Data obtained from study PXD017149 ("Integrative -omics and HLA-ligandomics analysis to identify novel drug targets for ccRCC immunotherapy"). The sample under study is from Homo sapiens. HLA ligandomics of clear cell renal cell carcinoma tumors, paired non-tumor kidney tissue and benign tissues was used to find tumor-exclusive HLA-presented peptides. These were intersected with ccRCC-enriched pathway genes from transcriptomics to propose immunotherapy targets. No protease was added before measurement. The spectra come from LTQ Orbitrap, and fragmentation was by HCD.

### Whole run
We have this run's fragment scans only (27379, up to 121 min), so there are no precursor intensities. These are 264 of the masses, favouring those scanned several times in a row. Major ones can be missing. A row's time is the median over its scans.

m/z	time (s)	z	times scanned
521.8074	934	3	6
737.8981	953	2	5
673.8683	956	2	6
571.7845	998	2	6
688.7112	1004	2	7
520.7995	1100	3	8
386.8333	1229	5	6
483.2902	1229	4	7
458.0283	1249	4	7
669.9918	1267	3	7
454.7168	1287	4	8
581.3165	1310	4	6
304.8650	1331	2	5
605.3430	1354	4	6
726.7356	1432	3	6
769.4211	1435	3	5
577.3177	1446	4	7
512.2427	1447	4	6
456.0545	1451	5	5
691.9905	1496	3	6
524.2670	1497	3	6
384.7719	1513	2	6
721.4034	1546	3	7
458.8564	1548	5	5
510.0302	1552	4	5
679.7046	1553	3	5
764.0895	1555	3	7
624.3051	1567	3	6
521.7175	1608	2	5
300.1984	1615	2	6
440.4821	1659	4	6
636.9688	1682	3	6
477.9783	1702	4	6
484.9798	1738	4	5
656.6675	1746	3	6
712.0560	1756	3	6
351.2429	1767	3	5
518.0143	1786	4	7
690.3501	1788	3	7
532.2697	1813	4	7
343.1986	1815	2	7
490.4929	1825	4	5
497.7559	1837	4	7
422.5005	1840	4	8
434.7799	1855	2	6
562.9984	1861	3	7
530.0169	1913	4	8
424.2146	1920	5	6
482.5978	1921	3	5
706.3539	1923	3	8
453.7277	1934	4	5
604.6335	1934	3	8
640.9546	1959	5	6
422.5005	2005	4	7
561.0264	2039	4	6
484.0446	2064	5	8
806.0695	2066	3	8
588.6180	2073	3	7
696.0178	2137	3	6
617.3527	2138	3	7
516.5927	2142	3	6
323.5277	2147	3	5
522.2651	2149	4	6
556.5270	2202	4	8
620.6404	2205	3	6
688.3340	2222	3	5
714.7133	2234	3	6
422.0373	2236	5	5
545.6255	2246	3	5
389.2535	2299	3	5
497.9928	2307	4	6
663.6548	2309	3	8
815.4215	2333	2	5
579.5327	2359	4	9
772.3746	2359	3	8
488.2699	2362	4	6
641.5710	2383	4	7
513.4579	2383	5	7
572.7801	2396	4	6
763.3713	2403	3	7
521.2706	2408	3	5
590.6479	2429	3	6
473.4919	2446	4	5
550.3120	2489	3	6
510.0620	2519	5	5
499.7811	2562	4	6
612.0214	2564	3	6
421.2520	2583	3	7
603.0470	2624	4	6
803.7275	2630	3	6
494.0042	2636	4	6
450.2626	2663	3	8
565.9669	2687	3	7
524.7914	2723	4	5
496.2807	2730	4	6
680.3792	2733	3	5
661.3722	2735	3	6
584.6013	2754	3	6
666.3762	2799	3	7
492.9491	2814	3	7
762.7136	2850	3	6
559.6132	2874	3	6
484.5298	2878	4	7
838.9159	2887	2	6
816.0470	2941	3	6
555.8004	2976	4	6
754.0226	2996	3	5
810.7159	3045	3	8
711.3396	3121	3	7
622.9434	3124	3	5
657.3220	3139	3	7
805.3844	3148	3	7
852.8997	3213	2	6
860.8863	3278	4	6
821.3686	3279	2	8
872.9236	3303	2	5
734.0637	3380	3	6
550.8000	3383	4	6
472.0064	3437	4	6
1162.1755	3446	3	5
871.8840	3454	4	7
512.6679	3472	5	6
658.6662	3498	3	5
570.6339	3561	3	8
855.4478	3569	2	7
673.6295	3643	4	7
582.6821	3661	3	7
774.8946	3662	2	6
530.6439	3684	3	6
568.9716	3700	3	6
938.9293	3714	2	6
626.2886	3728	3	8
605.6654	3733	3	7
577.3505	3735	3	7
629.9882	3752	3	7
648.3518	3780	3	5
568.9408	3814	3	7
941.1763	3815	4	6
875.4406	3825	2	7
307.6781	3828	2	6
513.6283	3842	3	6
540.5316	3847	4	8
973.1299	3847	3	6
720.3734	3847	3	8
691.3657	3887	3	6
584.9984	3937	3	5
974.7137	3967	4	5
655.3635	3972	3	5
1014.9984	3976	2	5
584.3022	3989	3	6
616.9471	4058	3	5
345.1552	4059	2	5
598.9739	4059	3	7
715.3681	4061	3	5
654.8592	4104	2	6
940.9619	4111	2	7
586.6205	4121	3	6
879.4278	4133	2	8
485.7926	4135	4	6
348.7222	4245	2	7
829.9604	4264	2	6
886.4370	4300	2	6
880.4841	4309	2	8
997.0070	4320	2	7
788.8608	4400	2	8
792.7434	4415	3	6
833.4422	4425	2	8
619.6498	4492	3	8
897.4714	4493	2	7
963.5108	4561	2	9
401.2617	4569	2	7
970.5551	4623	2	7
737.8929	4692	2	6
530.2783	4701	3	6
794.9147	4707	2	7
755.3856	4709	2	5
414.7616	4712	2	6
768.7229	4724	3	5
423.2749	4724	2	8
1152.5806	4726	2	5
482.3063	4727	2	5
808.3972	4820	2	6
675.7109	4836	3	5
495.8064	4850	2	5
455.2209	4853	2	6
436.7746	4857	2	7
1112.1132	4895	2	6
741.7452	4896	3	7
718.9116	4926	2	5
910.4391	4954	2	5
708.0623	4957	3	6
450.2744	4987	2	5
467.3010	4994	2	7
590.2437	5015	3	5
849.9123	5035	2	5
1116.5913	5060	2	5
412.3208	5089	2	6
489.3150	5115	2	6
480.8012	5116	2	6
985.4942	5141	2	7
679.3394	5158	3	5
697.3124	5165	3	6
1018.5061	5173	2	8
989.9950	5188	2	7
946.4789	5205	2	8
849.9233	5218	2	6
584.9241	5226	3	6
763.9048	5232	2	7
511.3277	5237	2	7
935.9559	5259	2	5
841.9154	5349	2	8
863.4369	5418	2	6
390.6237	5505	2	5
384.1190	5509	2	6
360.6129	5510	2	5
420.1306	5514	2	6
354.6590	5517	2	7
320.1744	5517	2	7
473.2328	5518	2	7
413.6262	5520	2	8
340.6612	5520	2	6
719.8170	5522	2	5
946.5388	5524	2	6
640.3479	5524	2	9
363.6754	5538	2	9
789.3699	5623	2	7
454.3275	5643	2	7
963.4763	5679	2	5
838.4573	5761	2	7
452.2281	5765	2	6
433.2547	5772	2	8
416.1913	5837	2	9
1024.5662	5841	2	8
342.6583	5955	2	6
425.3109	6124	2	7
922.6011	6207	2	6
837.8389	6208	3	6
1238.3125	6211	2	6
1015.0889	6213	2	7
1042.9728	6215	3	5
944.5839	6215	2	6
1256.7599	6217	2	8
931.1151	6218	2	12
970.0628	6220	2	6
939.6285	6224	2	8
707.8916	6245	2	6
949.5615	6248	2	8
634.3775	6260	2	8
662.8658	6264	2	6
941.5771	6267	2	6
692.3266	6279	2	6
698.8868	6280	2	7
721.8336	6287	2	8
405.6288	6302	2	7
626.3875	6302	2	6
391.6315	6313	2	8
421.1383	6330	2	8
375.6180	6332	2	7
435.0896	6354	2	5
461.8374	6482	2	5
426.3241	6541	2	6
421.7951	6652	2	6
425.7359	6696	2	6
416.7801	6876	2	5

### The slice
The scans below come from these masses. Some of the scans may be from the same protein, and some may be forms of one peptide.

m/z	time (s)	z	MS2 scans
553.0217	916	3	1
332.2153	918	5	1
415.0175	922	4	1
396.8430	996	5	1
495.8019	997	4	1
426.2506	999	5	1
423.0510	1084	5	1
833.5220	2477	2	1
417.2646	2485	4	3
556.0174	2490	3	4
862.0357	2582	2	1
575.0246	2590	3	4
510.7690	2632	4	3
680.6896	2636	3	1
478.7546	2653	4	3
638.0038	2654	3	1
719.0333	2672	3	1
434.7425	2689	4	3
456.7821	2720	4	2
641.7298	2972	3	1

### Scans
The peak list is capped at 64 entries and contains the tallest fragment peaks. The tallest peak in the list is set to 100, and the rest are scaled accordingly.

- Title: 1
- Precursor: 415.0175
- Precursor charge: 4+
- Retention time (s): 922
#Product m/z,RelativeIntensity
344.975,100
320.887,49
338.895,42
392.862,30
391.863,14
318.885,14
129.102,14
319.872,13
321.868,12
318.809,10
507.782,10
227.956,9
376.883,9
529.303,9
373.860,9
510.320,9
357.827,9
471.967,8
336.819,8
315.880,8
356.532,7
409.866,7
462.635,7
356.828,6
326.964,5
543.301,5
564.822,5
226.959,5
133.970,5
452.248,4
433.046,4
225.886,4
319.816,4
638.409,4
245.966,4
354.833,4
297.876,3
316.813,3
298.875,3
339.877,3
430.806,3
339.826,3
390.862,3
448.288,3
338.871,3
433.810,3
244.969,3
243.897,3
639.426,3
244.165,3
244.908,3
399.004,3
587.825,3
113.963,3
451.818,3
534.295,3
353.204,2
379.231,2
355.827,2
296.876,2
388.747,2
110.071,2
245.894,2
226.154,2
Candidate: ARGPKKHLKRVAAPK
Assignment confidence: 90%
Next best: none close
Marked peaks: Imm-H at 110.07, y1-18 at 129.10, y2-18 at 226.15, y2 at 244.17, b7-18^2+ at 379.23, b12^3+ at 448.29, b13^3+ at 471.97, b6 at 638.41

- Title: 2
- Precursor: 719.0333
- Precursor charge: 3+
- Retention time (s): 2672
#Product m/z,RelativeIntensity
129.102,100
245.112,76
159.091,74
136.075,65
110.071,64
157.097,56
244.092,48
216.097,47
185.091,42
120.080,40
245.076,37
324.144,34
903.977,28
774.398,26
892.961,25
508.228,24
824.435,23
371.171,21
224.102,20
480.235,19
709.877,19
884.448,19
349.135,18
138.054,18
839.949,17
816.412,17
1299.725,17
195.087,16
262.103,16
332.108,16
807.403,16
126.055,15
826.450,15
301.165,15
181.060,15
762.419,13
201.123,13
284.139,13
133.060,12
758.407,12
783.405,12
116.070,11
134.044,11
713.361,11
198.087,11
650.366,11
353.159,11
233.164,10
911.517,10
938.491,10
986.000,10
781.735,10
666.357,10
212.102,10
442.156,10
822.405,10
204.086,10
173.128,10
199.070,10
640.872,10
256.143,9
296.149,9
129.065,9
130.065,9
Candidate: SPWHGFTIHRAKFIQSQD
Assignment confidence: 99%
Next best: none close
Marked peaks: Imm-H at 110.07, Imm-F at 120.08, y1 at 134.04, a2 at 157.10, Imm-W at 159.09, b2 at 185.09, int HG at 195.09, int QS-18 at 198.09, int QS at 216.10, y2-18 at 244.09, y2-17 at 245.08, int PW-28 at 256.14, y2 at 262.10, int PW at 284.14, int WH-28 at 296.15, int WH at 324.14, y3-17 at 332.11, y3 at 349.14, b3-18 at 353.16, b3 at 371.17, a4 at 480.24, b4 at 508.23, b12^2+ at 709.88, parent-17^3+ at 713.36, b13-18^2+ at 774.40, b13^2+ at 783.41, y14^2+ at 824.44, b14^2+ at 839.95, y15-17^2+ at 884.45, y15^2+ at 892.96, b15^2+ at 903.98, b16-18^2+ at 938.49, y16^2+ at 986.00

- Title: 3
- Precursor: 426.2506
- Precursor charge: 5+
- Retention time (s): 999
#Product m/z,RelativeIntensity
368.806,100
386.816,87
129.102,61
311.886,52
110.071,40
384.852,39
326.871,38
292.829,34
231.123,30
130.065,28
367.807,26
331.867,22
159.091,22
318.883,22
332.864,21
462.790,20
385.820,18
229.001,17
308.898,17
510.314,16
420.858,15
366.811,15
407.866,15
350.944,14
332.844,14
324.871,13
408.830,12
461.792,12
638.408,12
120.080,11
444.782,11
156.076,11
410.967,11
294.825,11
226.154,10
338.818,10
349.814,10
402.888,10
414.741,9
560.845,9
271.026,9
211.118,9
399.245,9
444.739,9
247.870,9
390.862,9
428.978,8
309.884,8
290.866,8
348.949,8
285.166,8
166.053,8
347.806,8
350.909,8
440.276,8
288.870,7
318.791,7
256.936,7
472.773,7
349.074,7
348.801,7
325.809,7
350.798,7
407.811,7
Candidate: ARGPKKHLKRVAAPKHWM[Oxidation]
Assignment confidence: 90%
Next best: none close
Marked peaks: Imm-H at 110.07, Imm-W at 159.09, y1 at 166.05, b2-17 at 211.12, b3 at 285.17, b8^2+ at 444.78, b5 at 510.31, b6 at 638.41

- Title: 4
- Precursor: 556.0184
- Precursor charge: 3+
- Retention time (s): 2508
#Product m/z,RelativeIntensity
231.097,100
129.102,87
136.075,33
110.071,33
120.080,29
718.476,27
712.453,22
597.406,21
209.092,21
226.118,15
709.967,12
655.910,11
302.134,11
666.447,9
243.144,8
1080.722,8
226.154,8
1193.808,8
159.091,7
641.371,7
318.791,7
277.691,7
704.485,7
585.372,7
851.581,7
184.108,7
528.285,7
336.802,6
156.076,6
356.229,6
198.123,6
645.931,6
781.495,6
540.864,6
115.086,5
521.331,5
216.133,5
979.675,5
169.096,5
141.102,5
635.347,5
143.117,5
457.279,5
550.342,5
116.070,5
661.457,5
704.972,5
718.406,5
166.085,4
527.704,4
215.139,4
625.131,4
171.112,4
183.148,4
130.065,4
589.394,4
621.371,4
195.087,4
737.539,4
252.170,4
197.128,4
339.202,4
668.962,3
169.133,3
Candidate: NKILRILKSKGLAPD
Assignment confidence: 90%
Next best: none close
Marked peaks: b2-17 at 226.12, b4-18^2+ at 226.15, y2 at 231.10, b2 at 243.14, y3 at 302.13, b3-17 at 339.20, b3 at 356.23, parent-17^3+ at 550.34, b10-17^2+ at 589.39, y12^2+ at 655.91, b13-17^2+ at 709.97, y13^2+ at 712.45, b13^2+ at 718.48, b7 at 851.58, b8 at 979.68

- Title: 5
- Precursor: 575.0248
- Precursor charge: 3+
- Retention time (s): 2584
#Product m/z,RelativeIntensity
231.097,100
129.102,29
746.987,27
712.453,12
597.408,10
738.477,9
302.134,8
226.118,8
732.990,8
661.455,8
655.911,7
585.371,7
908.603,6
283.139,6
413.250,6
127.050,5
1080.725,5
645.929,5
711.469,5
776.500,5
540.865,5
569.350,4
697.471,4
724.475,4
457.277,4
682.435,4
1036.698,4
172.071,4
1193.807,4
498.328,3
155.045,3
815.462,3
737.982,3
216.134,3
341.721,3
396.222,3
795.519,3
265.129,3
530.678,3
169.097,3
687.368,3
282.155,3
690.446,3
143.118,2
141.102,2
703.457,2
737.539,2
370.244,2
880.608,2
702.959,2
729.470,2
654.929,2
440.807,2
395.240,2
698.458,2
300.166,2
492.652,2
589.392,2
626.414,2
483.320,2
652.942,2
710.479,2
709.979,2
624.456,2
Relative to scan 4, this peptide measures about 57.02 Da heavier. The peaks in common include scan 4's y2, y3, y12^2+ and y13^2+. Moved by the same mass, divided by the ion's charge: that scan's b2 to 300.17 (b3 here), b3 to 413.25 (b4 here), b7 to 908.60 (b8 here), b8 to 1036.70 (b9 here), b13^2+ to 746.99 (b14^2+ here).
Candidate: GNKILRILKSKGLAPD
Assignment confidence: 99%
Next best: none close
Marked peaks: int AP-28 at 141.10, b2-17 at 155.05, int AP at 169.10, b2 at 172.07, int KS at 216.13, y2 at 231.10, b3-18 at 282.16, b3-17 at 283.14, b3 at 300.17, y3 at 302.13, b6^2+ at 341.72, int KGLA at 370.24, b4-18 at 395.24, b4-17 at 396.22, b4 at 413.25, parent-17^3+ at 569.35, b11^2+ at 626.41, b12^2+ at 654.93, y12^2+ at 655.91, b6 at 682.44, y7 at 687.37, b13-17^2+ at 702.96, b13-17^2+ M+1 at 703.46, b13^2+ at 711.47, y13^2+ at 712.45, b14-18^2+ at 737.98, b14-17^2+ at 738.48, b14^2+ at 746.99, y14^2+ at 776.50, b7 at 795.52, y8 at 815.46, a8 at 880.61, b8 at 908.60, b9 at 1036.70

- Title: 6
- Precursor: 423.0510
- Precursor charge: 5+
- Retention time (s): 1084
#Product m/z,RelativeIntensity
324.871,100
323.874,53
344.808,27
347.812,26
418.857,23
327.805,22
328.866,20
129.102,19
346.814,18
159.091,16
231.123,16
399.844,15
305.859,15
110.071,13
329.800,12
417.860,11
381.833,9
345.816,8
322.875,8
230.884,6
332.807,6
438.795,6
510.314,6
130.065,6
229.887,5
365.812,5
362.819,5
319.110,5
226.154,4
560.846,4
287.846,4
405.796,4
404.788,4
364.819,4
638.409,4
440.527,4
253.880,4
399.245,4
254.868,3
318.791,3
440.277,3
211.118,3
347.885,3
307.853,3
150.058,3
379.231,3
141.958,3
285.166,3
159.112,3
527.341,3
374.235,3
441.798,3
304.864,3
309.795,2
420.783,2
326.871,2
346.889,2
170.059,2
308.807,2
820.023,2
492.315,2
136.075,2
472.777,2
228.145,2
Relative to scan 3, this peptide measures about 16.00 Da lighter. Shared peaks include that scan's b3, b5 and b6. Moved by the same mass: scan 3's y1 to 150.06.
Candidate: ARGPKKHLKRVAAPKHWM
Assignment confidence: 90%
Next best: none close
Marked peaks: Imm-H at 110.07, y1 at 150.06, Imm-W at 159.09, b2-17 at 211.12, b2 at 228.15, b3 at 285.17, b7-18^2+ at 379.23, b5 at 510.31, b6 at 638.41, b15^2+ at 820.02

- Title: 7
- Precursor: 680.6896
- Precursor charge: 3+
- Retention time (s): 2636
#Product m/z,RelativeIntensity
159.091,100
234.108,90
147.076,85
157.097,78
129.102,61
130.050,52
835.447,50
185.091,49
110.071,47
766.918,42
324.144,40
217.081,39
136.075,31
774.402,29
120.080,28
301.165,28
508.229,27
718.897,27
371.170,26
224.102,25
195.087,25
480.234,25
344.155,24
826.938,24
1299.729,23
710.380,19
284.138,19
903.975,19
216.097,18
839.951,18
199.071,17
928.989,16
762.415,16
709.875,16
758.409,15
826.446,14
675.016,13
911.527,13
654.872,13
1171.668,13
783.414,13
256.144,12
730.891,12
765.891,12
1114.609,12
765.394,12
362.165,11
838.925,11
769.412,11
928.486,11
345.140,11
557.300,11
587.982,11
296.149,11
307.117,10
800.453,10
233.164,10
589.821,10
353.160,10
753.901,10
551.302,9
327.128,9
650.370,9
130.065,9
Relative to scan 2, this peptide measures about 115.03 Da lighter. The peaks in common include that scan's b2, b3, b4, b12^2+, b13^2+, b14^2+ and b15^2+. Moved by the same mass, divided by the ion's charge: scan 2's y2 to 147.08 (y1 here), y3 to 234.11 (y2 here), y14^2+ to 766.92 (y13^2+ here), y15^2+ to 835.45 (y14^2+ here), y16^2+ to 928.49 (y15^2+ here).
Candidate: SPWHGFTIHRAKFIQSQ
Assignment confidence: 99%
Next best: none close
Marked peaks: Imm-H at 110.07, Imm-F at 120.08, y1-17 at 130.05, y1 at 147.08, a2 at 157.10, Imm-W at 159.09, b2 at 185.09, int HG at 195.09, y2-18 at 216.10, y2-17 at 217.08, y2 at 234.11, int PW-28 at 256.14, int PW at 284.14, int WH-28 at 296.15, int WH at 324.14, y3-18 at 344.16, y3-17 at 345.14, b3-18 at 353.16, y3 at 362.17, b3 at 371.17, a4 at 480.23, b4 at 508.23, y14^3+ at 557.30, parent-17^3+ at 675.02, b12^2+ at 709.88, b12^2+ M+1 at 710.38, y13-17^2+ at 758.41, y13^2+ at 766.92, b13-18^2+ at 774.40, b13^2+ at 783.41, y14-18^2+ at 826.45, y14-17^2+ at 826.94, y14^2+ at 835.45, b14^2+ at 839.95, b15^2+ at 903.98, y15^2+ at 928.49, y15^2+ M+1 at 928.99, y9 at 1114.61

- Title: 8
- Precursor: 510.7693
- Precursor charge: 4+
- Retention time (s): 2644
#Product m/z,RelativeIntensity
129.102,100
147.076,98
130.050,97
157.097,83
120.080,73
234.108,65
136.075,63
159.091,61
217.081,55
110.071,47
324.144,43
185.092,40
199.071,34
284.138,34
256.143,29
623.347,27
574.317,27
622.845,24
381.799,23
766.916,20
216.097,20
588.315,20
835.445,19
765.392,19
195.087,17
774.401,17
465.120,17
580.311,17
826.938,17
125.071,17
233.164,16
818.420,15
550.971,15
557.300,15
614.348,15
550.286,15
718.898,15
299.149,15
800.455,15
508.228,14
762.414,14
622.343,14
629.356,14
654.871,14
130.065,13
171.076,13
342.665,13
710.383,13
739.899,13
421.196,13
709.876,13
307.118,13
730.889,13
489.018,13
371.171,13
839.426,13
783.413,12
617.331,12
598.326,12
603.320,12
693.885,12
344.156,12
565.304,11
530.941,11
Same neutral mass as scan 7, in a different charge state and at about the same time. Recurring here: scan 7's b4, b12^2+, b13^2+, y1, y2, y13^2+, y14^2+ and y14^3+.
Candidate: SPWHGFTIHRAKFIQSQ
Assignment confidence: 99%
Next best: none close
Marked peaks: Imm-H at 110.07, Imm-F at 120.08, y1-17 at 130.05, y1 at 147.08, a2 at 157.10, Imm-W at 159.09, b2 at 185.09, int HG at 195.09, y2-18 at 216.10, y2-17 at 217.08, y2 at 234.11, int PW-28 at 256.14, int PW at 284.14, int WH at 324.14, y3-18 at 344.16, b3 at 371.17, int PWH at 421.20, b4 at 508.23, y14^3+ at 557.30, y10^2+ at 614.35, b12^2+ at 709.88, b12^2+ M+1 at 710.38, y13^2+ at 766.92, b13-18^2+ at 774.40, b13^2+ at 783.41, y14-17^2+ at 826.94, y14^2+ at 835.45

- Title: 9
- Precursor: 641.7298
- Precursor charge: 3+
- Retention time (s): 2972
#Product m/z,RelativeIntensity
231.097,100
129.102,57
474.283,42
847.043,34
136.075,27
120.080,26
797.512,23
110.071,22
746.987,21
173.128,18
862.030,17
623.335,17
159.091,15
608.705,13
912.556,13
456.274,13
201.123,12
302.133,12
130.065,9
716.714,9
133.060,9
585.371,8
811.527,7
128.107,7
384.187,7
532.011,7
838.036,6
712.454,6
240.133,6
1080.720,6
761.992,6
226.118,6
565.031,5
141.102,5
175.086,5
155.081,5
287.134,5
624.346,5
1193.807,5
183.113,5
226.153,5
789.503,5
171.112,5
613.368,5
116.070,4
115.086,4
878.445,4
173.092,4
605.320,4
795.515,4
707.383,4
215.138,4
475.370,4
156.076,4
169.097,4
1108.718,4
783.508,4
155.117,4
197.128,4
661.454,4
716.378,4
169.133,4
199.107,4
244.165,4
Against scan 5, this peptide measures about 200.11 Da heavier. The peaks in common include scan 5's y2, y3 and y13^2+. Moved by the same mass, divided by the ion's charge: that scan's b4 to 613.37 (b6 here), b8 to 1108.72 (b10 here), b13^2+ to 811.53 (b15^2+ here), b14^2+ to 847.04 (b16^2+ here).
Candidate: VTGNKILRILKSKGLAPD
Assignment confidence: 90%
Next best: none close
Marked peaks: a2 at 173.13, b2-18 at 183.11, b2 at 201.12, y2 at 231.10, b3-18 at 240.13, y3 at 302.13, a6 at 585.37, y17^3+ at 608.71, b6 at 613.37, y13^2+ at 712.45, b15^2+ at 811.53, b16-18^2+ at 838.04, b16^2+ at 847.04, y16^2+ at 862.03, y17^2+ at 912.56, a10 at 1080.72, b10 at 1108.72

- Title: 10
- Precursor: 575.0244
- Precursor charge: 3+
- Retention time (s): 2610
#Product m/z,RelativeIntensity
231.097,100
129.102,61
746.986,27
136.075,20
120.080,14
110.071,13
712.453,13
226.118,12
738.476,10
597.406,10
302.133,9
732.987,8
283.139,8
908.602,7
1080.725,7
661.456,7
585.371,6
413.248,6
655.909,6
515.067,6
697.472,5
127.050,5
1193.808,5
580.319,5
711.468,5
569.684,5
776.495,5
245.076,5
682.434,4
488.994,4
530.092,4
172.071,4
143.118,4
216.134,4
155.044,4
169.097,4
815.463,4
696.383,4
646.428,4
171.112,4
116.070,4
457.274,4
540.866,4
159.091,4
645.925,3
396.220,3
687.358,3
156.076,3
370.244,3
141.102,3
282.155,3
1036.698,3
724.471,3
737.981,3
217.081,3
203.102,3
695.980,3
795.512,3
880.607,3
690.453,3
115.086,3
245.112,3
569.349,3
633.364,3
Same precursor as scan 5 and at about the same time. The peaks in common include scan 5's b14^2+, y2, y3, y7, y8, y12^2+, y13^2+ and y14^2+.
Candidate: GNKILRILKSKGLAPD
Assignment confidence: 99%
Next best: none close
Marked peaks: int AP-28 at 141.10, int GL-28 at 143.12, b2-17 at 155.04, int AP at 169.10, int GL at 171.11, b2 at 172.07, int KS at 216.13, y2 at 231.10, b3-18 at 282.16, b3-17 at 283.14, y3 at 302.13, int KGLA at 370.24, b4-17 at 396.22, b4 at 413.25, parent-17^3+ at 569.35, parent-17^3+ M+1 at 569.68, b12-18^2+ at 645.93, b12-18^2+ M+1 at 646.43, y12^2+ at 655.91, b6 at 682.43, y7 at 687.36, b13^2+ at 711.47, y13^2+ at 712.45, b14-18^2+ at 737.98, b14-17^2+ at 738.48, b14^2+ at 746.99, y14^2+ at 776.50, b7 at 795.51, y8 at 815.46, a8 at 880.61, b8 at 908.60, b9 at 1036.70

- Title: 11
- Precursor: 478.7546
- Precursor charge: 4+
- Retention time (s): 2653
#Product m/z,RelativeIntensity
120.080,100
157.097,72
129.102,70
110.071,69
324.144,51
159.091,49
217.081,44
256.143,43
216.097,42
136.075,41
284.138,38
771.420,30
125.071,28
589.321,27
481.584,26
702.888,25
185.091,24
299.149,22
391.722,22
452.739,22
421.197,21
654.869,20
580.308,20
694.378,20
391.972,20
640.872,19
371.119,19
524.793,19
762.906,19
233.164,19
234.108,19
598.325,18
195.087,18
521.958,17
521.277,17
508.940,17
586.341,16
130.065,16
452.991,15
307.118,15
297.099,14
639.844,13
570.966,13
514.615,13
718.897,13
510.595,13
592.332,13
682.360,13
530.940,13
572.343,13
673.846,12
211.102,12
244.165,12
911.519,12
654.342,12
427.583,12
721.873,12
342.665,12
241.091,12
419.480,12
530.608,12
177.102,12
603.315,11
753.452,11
Compared with scan 7, this peptide measures about 128.06 Da lighter. Recurring here: that scan's b2. Moved by the same mass, divided by the ion's charge: that scan's y3 to 234.11 (y2 here), y13^2+ to 702.89 (y12^2+ here), y14^2+ to 771.42 (y13^2+ here), y14^3+ to 514.62 (y13^3+ here).
Candidate: SPWHGFTIHRAKFIQS
Assignment confidence: 90%
Next best: none close
Marked peaks: Imm-H at 110.07, Imm-F at 120.08, a2 at 157.10, Imm-W at 159.09, b2 at 185.09, y2-18 at 216.10, y2-17 at 217.08, y2 at 234.11, int PWH at 421.20, y13^3+ at 514.62, y10-17^2+ at 592.33, y12-17^2+ at 694.38, y12^2+ at 702.89, y13-17^2+ at 762.91, y13^2+ at 771.42

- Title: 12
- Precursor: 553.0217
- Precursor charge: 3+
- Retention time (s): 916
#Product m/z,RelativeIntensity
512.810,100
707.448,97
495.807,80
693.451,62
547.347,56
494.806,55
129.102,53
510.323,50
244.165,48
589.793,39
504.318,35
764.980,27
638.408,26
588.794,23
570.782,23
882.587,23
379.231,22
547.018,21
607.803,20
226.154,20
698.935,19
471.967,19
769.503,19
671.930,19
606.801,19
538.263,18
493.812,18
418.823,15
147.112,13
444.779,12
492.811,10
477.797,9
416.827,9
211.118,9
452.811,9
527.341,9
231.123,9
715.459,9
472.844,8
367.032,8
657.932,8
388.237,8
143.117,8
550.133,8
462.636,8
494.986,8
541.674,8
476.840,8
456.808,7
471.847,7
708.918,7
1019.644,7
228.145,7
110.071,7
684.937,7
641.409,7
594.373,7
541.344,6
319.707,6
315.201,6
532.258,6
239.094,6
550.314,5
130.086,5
Candidate: ARGPKKHLKRVAAPK
Assignment confidence: 99%
Next best: none close
Marked peaks: Imm-H at 110.07, y1-18 at 129.10, y1-17 at 130.09, y1 at 147.11, b2-17 at 211.12, y2-18 at 226.15, b2 at 228.15, y2 at 244.17, y3 at 315.20, b6^2+ at 319.71, b7-18^2+ at 379.23, b7^2+ at 388.24, b8^2+ at 444.78, parent-18^3+ at 547.02, parent-17^3+ at 547.35, b6 at 638.41, y6 at 641.41, b12^2+ at 671.93, b13-17^2+ at 698.94, b13^2+ at 707.45, y13^2+ at 715.46, y7 at 769.50, y8 at 882.59, y9 at 1019.64

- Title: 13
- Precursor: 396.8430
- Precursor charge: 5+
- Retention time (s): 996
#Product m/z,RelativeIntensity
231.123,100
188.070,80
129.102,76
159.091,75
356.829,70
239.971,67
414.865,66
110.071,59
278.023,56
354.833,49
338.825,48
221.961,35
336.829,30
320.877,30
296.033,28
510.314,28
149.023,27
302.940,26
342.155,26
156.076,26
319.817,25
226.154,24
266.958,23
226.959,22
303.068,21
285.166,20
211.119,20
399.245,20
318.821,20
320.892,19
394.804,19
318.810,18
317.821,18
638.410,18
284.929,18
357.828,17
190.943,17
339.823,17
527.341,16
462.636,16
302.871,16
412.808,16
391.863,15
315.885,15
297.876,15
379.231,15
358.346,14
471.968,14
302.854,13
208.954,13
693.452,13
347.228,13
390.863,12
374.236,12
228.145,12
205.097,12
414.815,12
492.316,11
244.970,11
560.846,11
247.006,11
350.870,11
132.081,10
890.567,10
Compared with scan 6, the neutral mass is about 131.04 Da lighter. Recurring here: scan 6's b2, b3, b5 and b6.
Candidate: ARGPKKHLKRVAAPKHW
Assignment confidence: 90%
Next best: none close
Marked peaks: Imm-H at 110.07, Imm-W at 159.09, y1 at 205.10, b2-17 at 211.12, b2 at 228.15, b3 at 285.17, y2 at 342.16, b7-18^2+ at 379.23, b13^3+ at 471.97, b5 at 510.31, b6 at 638.41

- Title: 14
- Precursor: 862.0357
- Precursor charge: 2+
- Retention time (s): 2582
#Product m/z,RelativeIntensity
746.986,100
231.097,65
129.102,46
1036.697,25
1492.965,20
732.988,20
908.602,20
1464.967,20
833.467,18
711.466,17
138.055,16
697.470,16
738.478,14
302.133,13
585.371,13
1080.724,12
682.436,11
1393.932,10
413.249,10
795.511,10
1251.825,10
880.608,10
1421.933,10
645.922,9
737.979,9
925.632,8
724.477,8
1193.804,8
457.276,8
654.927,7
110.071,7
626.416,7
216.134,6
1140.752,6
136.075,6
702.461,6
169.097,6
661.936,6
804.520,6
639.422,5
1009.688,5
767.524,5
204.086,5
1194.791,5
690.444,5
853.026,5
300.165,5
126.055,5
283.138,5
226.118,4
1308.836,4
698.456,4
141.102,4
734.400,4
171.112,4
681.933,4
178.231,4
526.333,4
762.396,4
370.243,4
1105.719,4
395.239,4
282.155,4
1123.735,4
Same neutral mass as scan 5, in a different charge state and at about the same time. The peaks in common include scan 5's b8, b9, b11^2+, b12^2+, b13^2+, b14^2+, y2 and y3.
Candidate: GNKILRILKSKGLAPD
Assignment confidence: 99%
Next best: none close
Marked peaks: int AP-28 at 141.10, int AP at 169.10, int GL at 171.11, int KS at 216.13, y2 at 231.10, b3-18 at 282.16, b3-17 at 283.14, b3 at 300.17, y3 at 302.13, int KGLA at 370.24, b4-18 at 395.24, b4 at 413.25, b5 at 526.33, b11^2+ at 626.42, b12-18^2+ at 645.92, b12^2+ at 654.93, b6 at 682.44, b13-18^2+ at 702.46, b13^2+ at 711.47, b14-18^2+ at 737.98, b14-17^2+ at 738.48, b14^2+ at 746.99, a7 at 767.52, b7 at 795.51, parent-18^2+ at 853.03, a8 at 880.61, b8 at 908.60, b9 at 1036.70, b10-18 at 1105.72, b10 at 1123.74, b11 at 1251.83, b12 at 1308.84, a13 at 1393.93, b13 at 1421.93, a14 at 1464.97, b14 at 1492.97

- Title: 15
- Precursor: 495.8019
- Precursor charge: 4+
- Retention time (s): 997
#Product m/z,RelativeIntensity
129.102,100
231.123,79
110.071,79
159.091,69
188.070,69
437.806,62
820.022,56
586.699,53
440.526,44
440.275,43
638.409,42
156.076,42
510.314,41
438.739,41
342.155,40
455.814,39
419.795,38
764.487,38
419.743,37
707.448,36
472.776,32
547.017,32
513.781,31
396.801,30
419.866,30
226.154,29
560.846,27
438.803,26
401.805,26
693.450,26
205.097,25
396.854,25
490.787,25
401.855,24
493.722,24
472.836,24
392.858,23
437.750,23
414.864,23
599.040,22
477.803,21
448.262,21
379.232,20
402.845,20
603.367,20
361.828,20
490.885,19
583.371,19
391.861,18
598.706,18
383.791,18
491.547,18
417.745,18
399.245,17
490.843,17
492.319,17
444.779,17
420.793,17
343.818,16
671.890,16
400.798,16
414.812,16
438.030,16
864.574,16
Same neutral mass as scan 13, in a different charge state and at about the same time. Shared peaks include scan 13's b5, b6, y1 and y2.
Candidate: ARGPKKHLKRVAAPKHW
Assignment confidence: 90%
Next best: none close
Marked peaks: Imm-H at 110.07, Imm-W at 159.09, y1 at 205.10, y2 at 342.16, b7-18^2+ at 379.23, b8^2+ at 444.78, y11^3+ at 448.26, parent-17^4+ at 491.55, b5 at 510.31, b15^3+ at 547.02, y10^2+ at 603.37, b6 at 638.41, y11^2+ at 671.89, b13^2+ at 707.45, b15^2+ at 820.02

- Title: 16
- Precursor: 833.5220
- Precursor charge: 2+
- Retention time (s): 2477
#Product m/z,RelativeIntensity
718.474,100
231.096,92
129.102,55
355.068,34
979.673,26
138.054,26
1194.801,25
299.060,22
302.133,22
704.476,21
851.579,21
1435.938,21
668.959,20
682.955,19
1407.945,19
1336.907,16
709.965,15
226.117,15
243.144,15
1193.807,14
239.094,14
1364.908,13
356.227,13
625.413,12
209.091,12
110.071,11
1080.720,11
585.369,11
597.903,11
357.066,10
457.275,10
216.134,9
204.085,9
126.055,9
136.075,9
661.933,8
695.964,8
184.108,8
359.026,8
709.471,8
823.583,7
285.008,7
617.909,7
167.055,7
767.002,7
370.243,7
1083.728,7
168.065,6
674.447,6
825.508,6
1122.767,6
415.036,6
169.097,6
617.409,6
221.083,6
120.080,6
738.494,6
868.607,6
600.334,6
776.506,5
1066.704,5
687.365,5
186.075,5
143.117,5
The same neutral mass as scan 4, at another charge. The peaks in common include that scan's b2, b3, b7, b8, b13^2+, y2 and y3.
Candidate: NKILRILKSKGLAPD
Assignment confidence: 99%
Next best: none close
Marked peaks: int AP at 169.10, int KS at 216.13, b2-17 at 226.12, y2 at 231.10, b2 at 243.14, y3 at 302.13, b3 at 356.23, int KGLA at 370.24, b10^2+ at 597.90, y6 at 600.33, b11-18^2+ at 617.41, b11-18^2+ M+1 at 617.91, b5 at 625.41, b12-17^2+ at 674.45, b12^2+ at 682.96, y7 at 687.37, b13-18^2+ at 709.47, b13-17^2+ at 709.97, b13^2+ at 718.47, b6 at 738.49, b14^2+ at 767.00, a7 at 823.58, b7 at 851.58, b8 at 979.67, b9 at 1066.70, b10 at 1194.80, a12 at 1336.91, b12 at 1364.91, a13 at 1407.95, b13 at 1435.94

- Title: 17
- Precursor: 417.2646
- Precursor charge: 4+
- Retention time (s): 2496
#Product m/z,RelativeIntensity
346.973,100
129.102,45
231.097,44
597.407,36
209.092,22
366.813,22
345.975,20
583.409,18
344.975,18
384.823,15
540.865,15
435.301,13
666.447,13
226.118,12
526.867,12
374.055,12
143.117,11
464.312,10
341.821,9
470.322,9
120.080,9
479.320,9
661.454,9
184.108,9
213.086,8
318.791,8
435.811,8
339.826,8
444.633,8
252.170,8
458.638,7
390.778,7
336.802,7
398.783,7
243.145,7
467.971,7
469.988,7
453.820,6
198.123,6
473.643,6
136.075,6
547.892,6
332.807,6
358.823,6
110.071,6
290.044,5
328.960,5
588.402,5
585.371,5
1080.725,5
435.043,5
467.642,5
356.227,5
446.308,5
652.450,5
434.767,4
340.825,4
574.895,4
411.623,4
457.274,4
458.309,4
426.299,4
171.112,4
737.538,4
The same neutral mass as scan 16, in a different charge state and at about the same time. The peaks in common include that scan's b2, b3 and y2.
Candidate: NKILRILKSKGLAPD
Assignment confidence: 90%
Next best: none close
Marked peaks: y2-18 at 213.09, b2-17 at 226.12, y2 at 231.10, b2 at 243.15, b3 at 356.23, b7^2+ at 426.30, b13^3+ at 479.32

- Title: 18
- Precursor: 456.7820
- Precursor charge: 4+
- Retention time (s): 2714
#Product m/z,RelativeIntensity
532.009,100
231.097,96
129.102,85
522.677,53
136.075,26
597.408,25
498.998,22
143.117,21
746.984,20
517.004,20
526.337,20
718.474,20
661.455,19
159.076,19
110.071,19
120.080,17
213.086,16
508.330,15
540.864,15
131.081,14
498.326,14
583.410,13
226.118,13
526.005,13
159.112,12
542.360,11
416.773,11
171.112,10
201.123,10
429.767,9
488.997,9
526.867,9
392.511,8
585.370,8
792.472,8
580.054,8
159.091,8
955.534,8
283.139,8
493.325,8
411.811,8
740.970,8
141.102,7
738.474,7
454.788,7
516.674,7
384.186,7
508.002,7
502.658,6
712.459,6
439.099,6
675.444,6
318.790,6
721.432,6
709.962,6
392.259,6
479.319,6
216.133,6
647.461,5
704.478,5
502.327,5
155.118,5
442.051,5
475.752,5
Candidate: TGNKILRILKSKGLAPD
Assignment confidence: 90%
Next best: none close
Marked peaks: a2 at 131.08, b2 at 159.08, y2-18 at 213.09, y2 at 231.10, b4-17 at 384.19, b14^3+ at 508.33, b15^3+ at 532.01

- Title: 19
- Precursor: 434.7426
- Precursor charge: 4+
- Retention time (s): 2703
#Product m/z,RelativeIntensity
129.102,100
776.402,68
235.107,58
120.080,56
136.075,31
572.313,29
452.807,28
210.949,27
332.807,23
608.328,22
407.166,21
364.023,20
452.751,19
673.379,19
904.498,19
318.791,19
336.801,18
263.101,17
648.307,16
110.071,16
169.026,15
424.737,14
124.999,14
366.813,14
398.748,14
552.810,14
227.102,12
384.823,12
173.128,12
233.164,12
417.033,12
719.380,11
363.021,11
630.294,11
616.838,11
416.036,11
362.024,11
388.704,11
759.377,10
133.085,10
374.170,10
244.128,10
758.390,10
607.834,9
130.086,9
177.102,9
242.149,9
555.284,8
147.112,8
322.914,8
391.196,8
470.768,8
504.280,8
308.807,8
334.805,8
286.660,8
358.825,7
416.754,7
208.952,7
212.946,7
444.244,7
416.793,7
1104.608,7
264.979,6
Candidate: KDFLQSLKGFPRGDK
Assignment confidence: 99%
Next best: none close
Marked peaks: Imm-F at 120.08, y1-18 at 129.10, y1-17 at 130.09, y1 at 147.11, b2-17 at 227.10, b2 at 244.13, y5^2+ at 286.66, b3-17 at 374.17, y7^2+ at 388.70, b3 at 391.20, y8^2+ at 452.75, b4 at 504.28, y10^2+ at 552.81, y5-17 at 555.28, y5 at 572.31, y11-18^2+ at 607.83, y11-17^2+ at 608.33, y11^2+ at 616.84, y12^2+ at 673.38, y7-18 at 758.39, y7-17 at 759.38, y7 at 776.40, y8 at 904.50, y10 at 1104.61

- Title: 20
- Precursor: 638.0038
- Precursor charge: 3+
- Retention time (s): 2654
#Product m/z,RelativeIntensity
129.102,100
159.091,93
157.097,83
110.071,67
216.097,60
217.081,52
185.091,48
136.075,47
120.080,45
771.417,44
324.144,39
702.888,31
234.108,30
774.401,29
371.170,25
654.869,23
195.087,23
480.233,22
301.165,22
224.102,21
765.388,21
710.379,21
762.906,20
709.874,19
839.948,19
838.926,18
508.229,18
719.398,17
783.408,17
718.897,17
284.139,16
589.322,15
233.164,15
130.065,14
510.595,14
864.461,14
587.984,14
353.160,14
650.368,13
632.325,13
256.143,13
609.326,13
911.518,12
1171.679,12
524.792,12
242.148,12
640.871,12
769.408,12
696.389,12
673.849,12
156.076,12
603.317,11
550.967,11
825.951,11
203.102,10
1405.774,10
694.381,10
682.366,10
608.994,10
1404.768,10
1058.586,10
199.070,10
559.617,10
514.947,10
Same neutral mass as scan 11, at another charge and at about the same time. The peaks in common include that scan's b2, y2, y12^2+ and y13^2+.
Candidate: SPWHGFTIHRAKFIQS
Assignment confidence: 90%
Next best: none close
Marked peaks: Imm-H at 110.07, Imm-F at 120.08, a2 at 157.10, Imm-W at 159.09, b2 at 185.09, int HG at 195.09, y2-18 at 216.10, y2-17 at 217.08, y2 at 234.11, int IQ at 242.15, int PW-28 at 256.14, int PW at 284.14, int WH at 324.14, b3-18 at 353.16, b3 at 371.17, a4 at 480.23, b4 at 508.23, y15^3+ at 608.99, y15^3+ M+1 at 609.33, parent-17^3+ at 632.33, y12-17^2+ at 694.38, y12^2+ at 702.89, b12^2+ at 709.87, b12^2+ M+1 at 710.38, y13-17^2+ at 762.91, y13^2+ at 771.42, b13-18^2+ at 774.40, b13^2+ at 783.41, b14^2+ at 839.95, y14^2+ at 864.46, y12 at 1404.77, y12 M+1 at 1405.77

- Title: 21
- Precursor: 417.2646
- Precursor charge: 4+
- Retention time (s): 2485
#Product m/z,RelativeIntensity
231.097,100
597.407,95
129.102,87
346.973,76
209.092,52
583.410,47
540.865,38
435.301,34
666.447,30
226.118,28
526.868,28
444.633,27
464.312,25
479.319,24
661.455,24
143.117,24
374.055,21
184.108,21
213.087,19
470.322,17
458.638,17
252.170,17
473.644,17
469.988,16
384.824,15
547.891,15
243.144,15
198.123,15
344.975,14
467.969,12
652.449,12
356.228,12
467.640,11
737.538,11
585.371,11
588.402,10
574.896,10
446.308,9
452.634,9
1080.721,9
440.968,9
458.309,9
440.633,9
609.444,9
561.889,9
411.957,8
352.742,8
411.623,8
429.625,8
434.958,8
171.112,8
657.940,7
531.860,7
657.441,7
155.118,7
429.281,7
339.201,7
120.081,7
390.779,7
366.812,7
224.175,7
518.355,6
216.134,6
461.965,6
Same precursor as scan 17 and at about the same time. Shared peaks include scan 17's b2, b3, b13^3+ and y2.
Candidate: NKILRILKSKGLAPD
Assignment confidence: 60%
Next best: other, 40%
Marked peaks: y2-18 at 213.09, b2-17 at 226.12, y2 at 231.10, b2 at 243.14, b3-17 at 339.20, b3 at 356.23, b13^3+ at 479.32

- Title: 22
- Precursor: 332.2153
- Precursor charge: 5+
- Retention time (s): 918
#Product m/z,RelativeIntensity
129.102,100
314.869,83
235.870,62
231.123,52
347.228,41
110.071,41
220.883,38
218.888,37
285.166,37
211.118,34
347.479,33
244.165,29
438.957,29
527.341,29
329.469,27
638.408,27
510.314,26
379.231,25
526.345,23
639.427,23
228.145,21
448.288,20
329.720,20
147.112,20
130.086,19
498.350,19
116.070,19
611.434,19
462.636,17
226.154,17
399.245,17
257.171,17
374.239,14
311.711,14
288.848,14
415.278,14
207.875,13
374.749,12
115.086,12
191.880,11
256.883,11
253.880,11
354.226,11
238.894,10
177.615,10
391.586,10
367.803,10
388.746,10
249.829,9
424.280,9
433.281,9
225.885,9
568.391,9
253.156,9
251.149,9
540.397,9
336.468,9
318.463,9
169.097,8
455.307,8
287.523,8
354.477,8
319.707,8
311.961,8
Same neutral mass as scan 1, at another charge and at about the same time. Recurring here: that scan's b6, b12^3+ and y2.
Candidate: ARGPKKHLKRVAAPK
Assignment confidence: 99%
Next best: none close
Marked peaks: Imm-H at 110.07, y1-18 at 129.10, y1-17 at 130.09, y1 at 147.11, b2-17 at 211.12, y2-18 at 226.15, b2 at 228.15, y2 at 244.17, y7^3+ at 257.17, b3 at 285.17, b6^2+ at 319.71, b7-18^2+ at 379.23, b10^3+ at 391.59, y8-17^2+ at 433.28, b12^3+ at 448.29, int KRVA at 455.31, b5 at 510.31, b6 at 638.41

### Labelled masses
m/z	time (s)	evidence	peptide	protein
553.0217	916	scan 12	ARGPKKHLKRVAAPK	RPS4X (or a close relative)
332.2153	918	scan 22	ARGPKKHLKRVAAPK	RPS4X (or a close relative)
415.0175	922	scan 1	ARGPKKHLKRVAAPK	RPS4X (or a close relative)
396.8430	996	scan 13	ARGPKKHLKRVAAPKHW	RPS4X (or a close relative)
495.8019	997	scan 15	ARGPKKHLKRVAAPKHW	RPS4X (or a close relative)
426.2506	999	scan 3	ARGPKKHLKRVAAPKHWM[Oxidation]	RPS4X (or a close relative)
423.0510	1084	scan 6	ARGPKKHLKRVAAPKHWM	RPS4X (or a close relative)
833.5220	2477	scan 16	NKILRILKSKGLAPD	RPS13
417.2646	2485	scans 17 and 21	NKILRILKSKGLAPD	RPS13
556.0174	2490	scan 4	NKILRILKSKGLAPD	RPS13
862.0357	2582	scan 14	GNKILRILKSKGLAPD	RPS13
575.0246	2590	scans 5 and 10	GNKILRILKSKGLAPD	RPS13
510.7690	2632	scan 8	SPWHGFTIHRAKFIQSQ	CSF1R
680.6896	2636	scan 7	SPWHGFTIHRAKFIQSQ	CSF1R
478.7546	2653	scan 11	SPWHGFTIHRAKFIQS	CSF1R
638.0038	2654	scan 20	SPWHGFTIHRAKFIQS	CSF1R
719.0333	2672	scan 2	SPWHGFTIHRAKFIQSQD	CSF1R
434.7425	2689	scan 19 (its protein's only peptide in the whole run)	KDFLQSLKGFPRGDK	SERPINF2 (rests on one peptide)
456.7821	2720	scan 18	TGNKILRILKSKGLAPD	RPS13
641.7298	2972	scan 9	VTGNKILRILKSKGLAPD	RPS13

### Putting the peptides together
- Scans 1, 3, 6, 12, 13, 15 and 22: 3 peptides of Small ribosomal subunit protein eS4, X isoform (RPS4X, P62701). These scans cover residues 2-19 of its 263 residues. Each could also come from a close relative.
- Scans 2, 7, 8, 11 and 20: 3 peptides of Macrophage colony-stimulating factor 1 receptor (CSF1R, P07333). These scans cover residues 157-174 of its 972 residues.
- Scans 4, 5, 9, 10, 14, 16, 17 and 18: 4 peptides of Small ribosomal subunit protein uS15 (RPS13, P62277). These scans cover residues 66-83 of its 151 residues. Scan 21 may belong here too.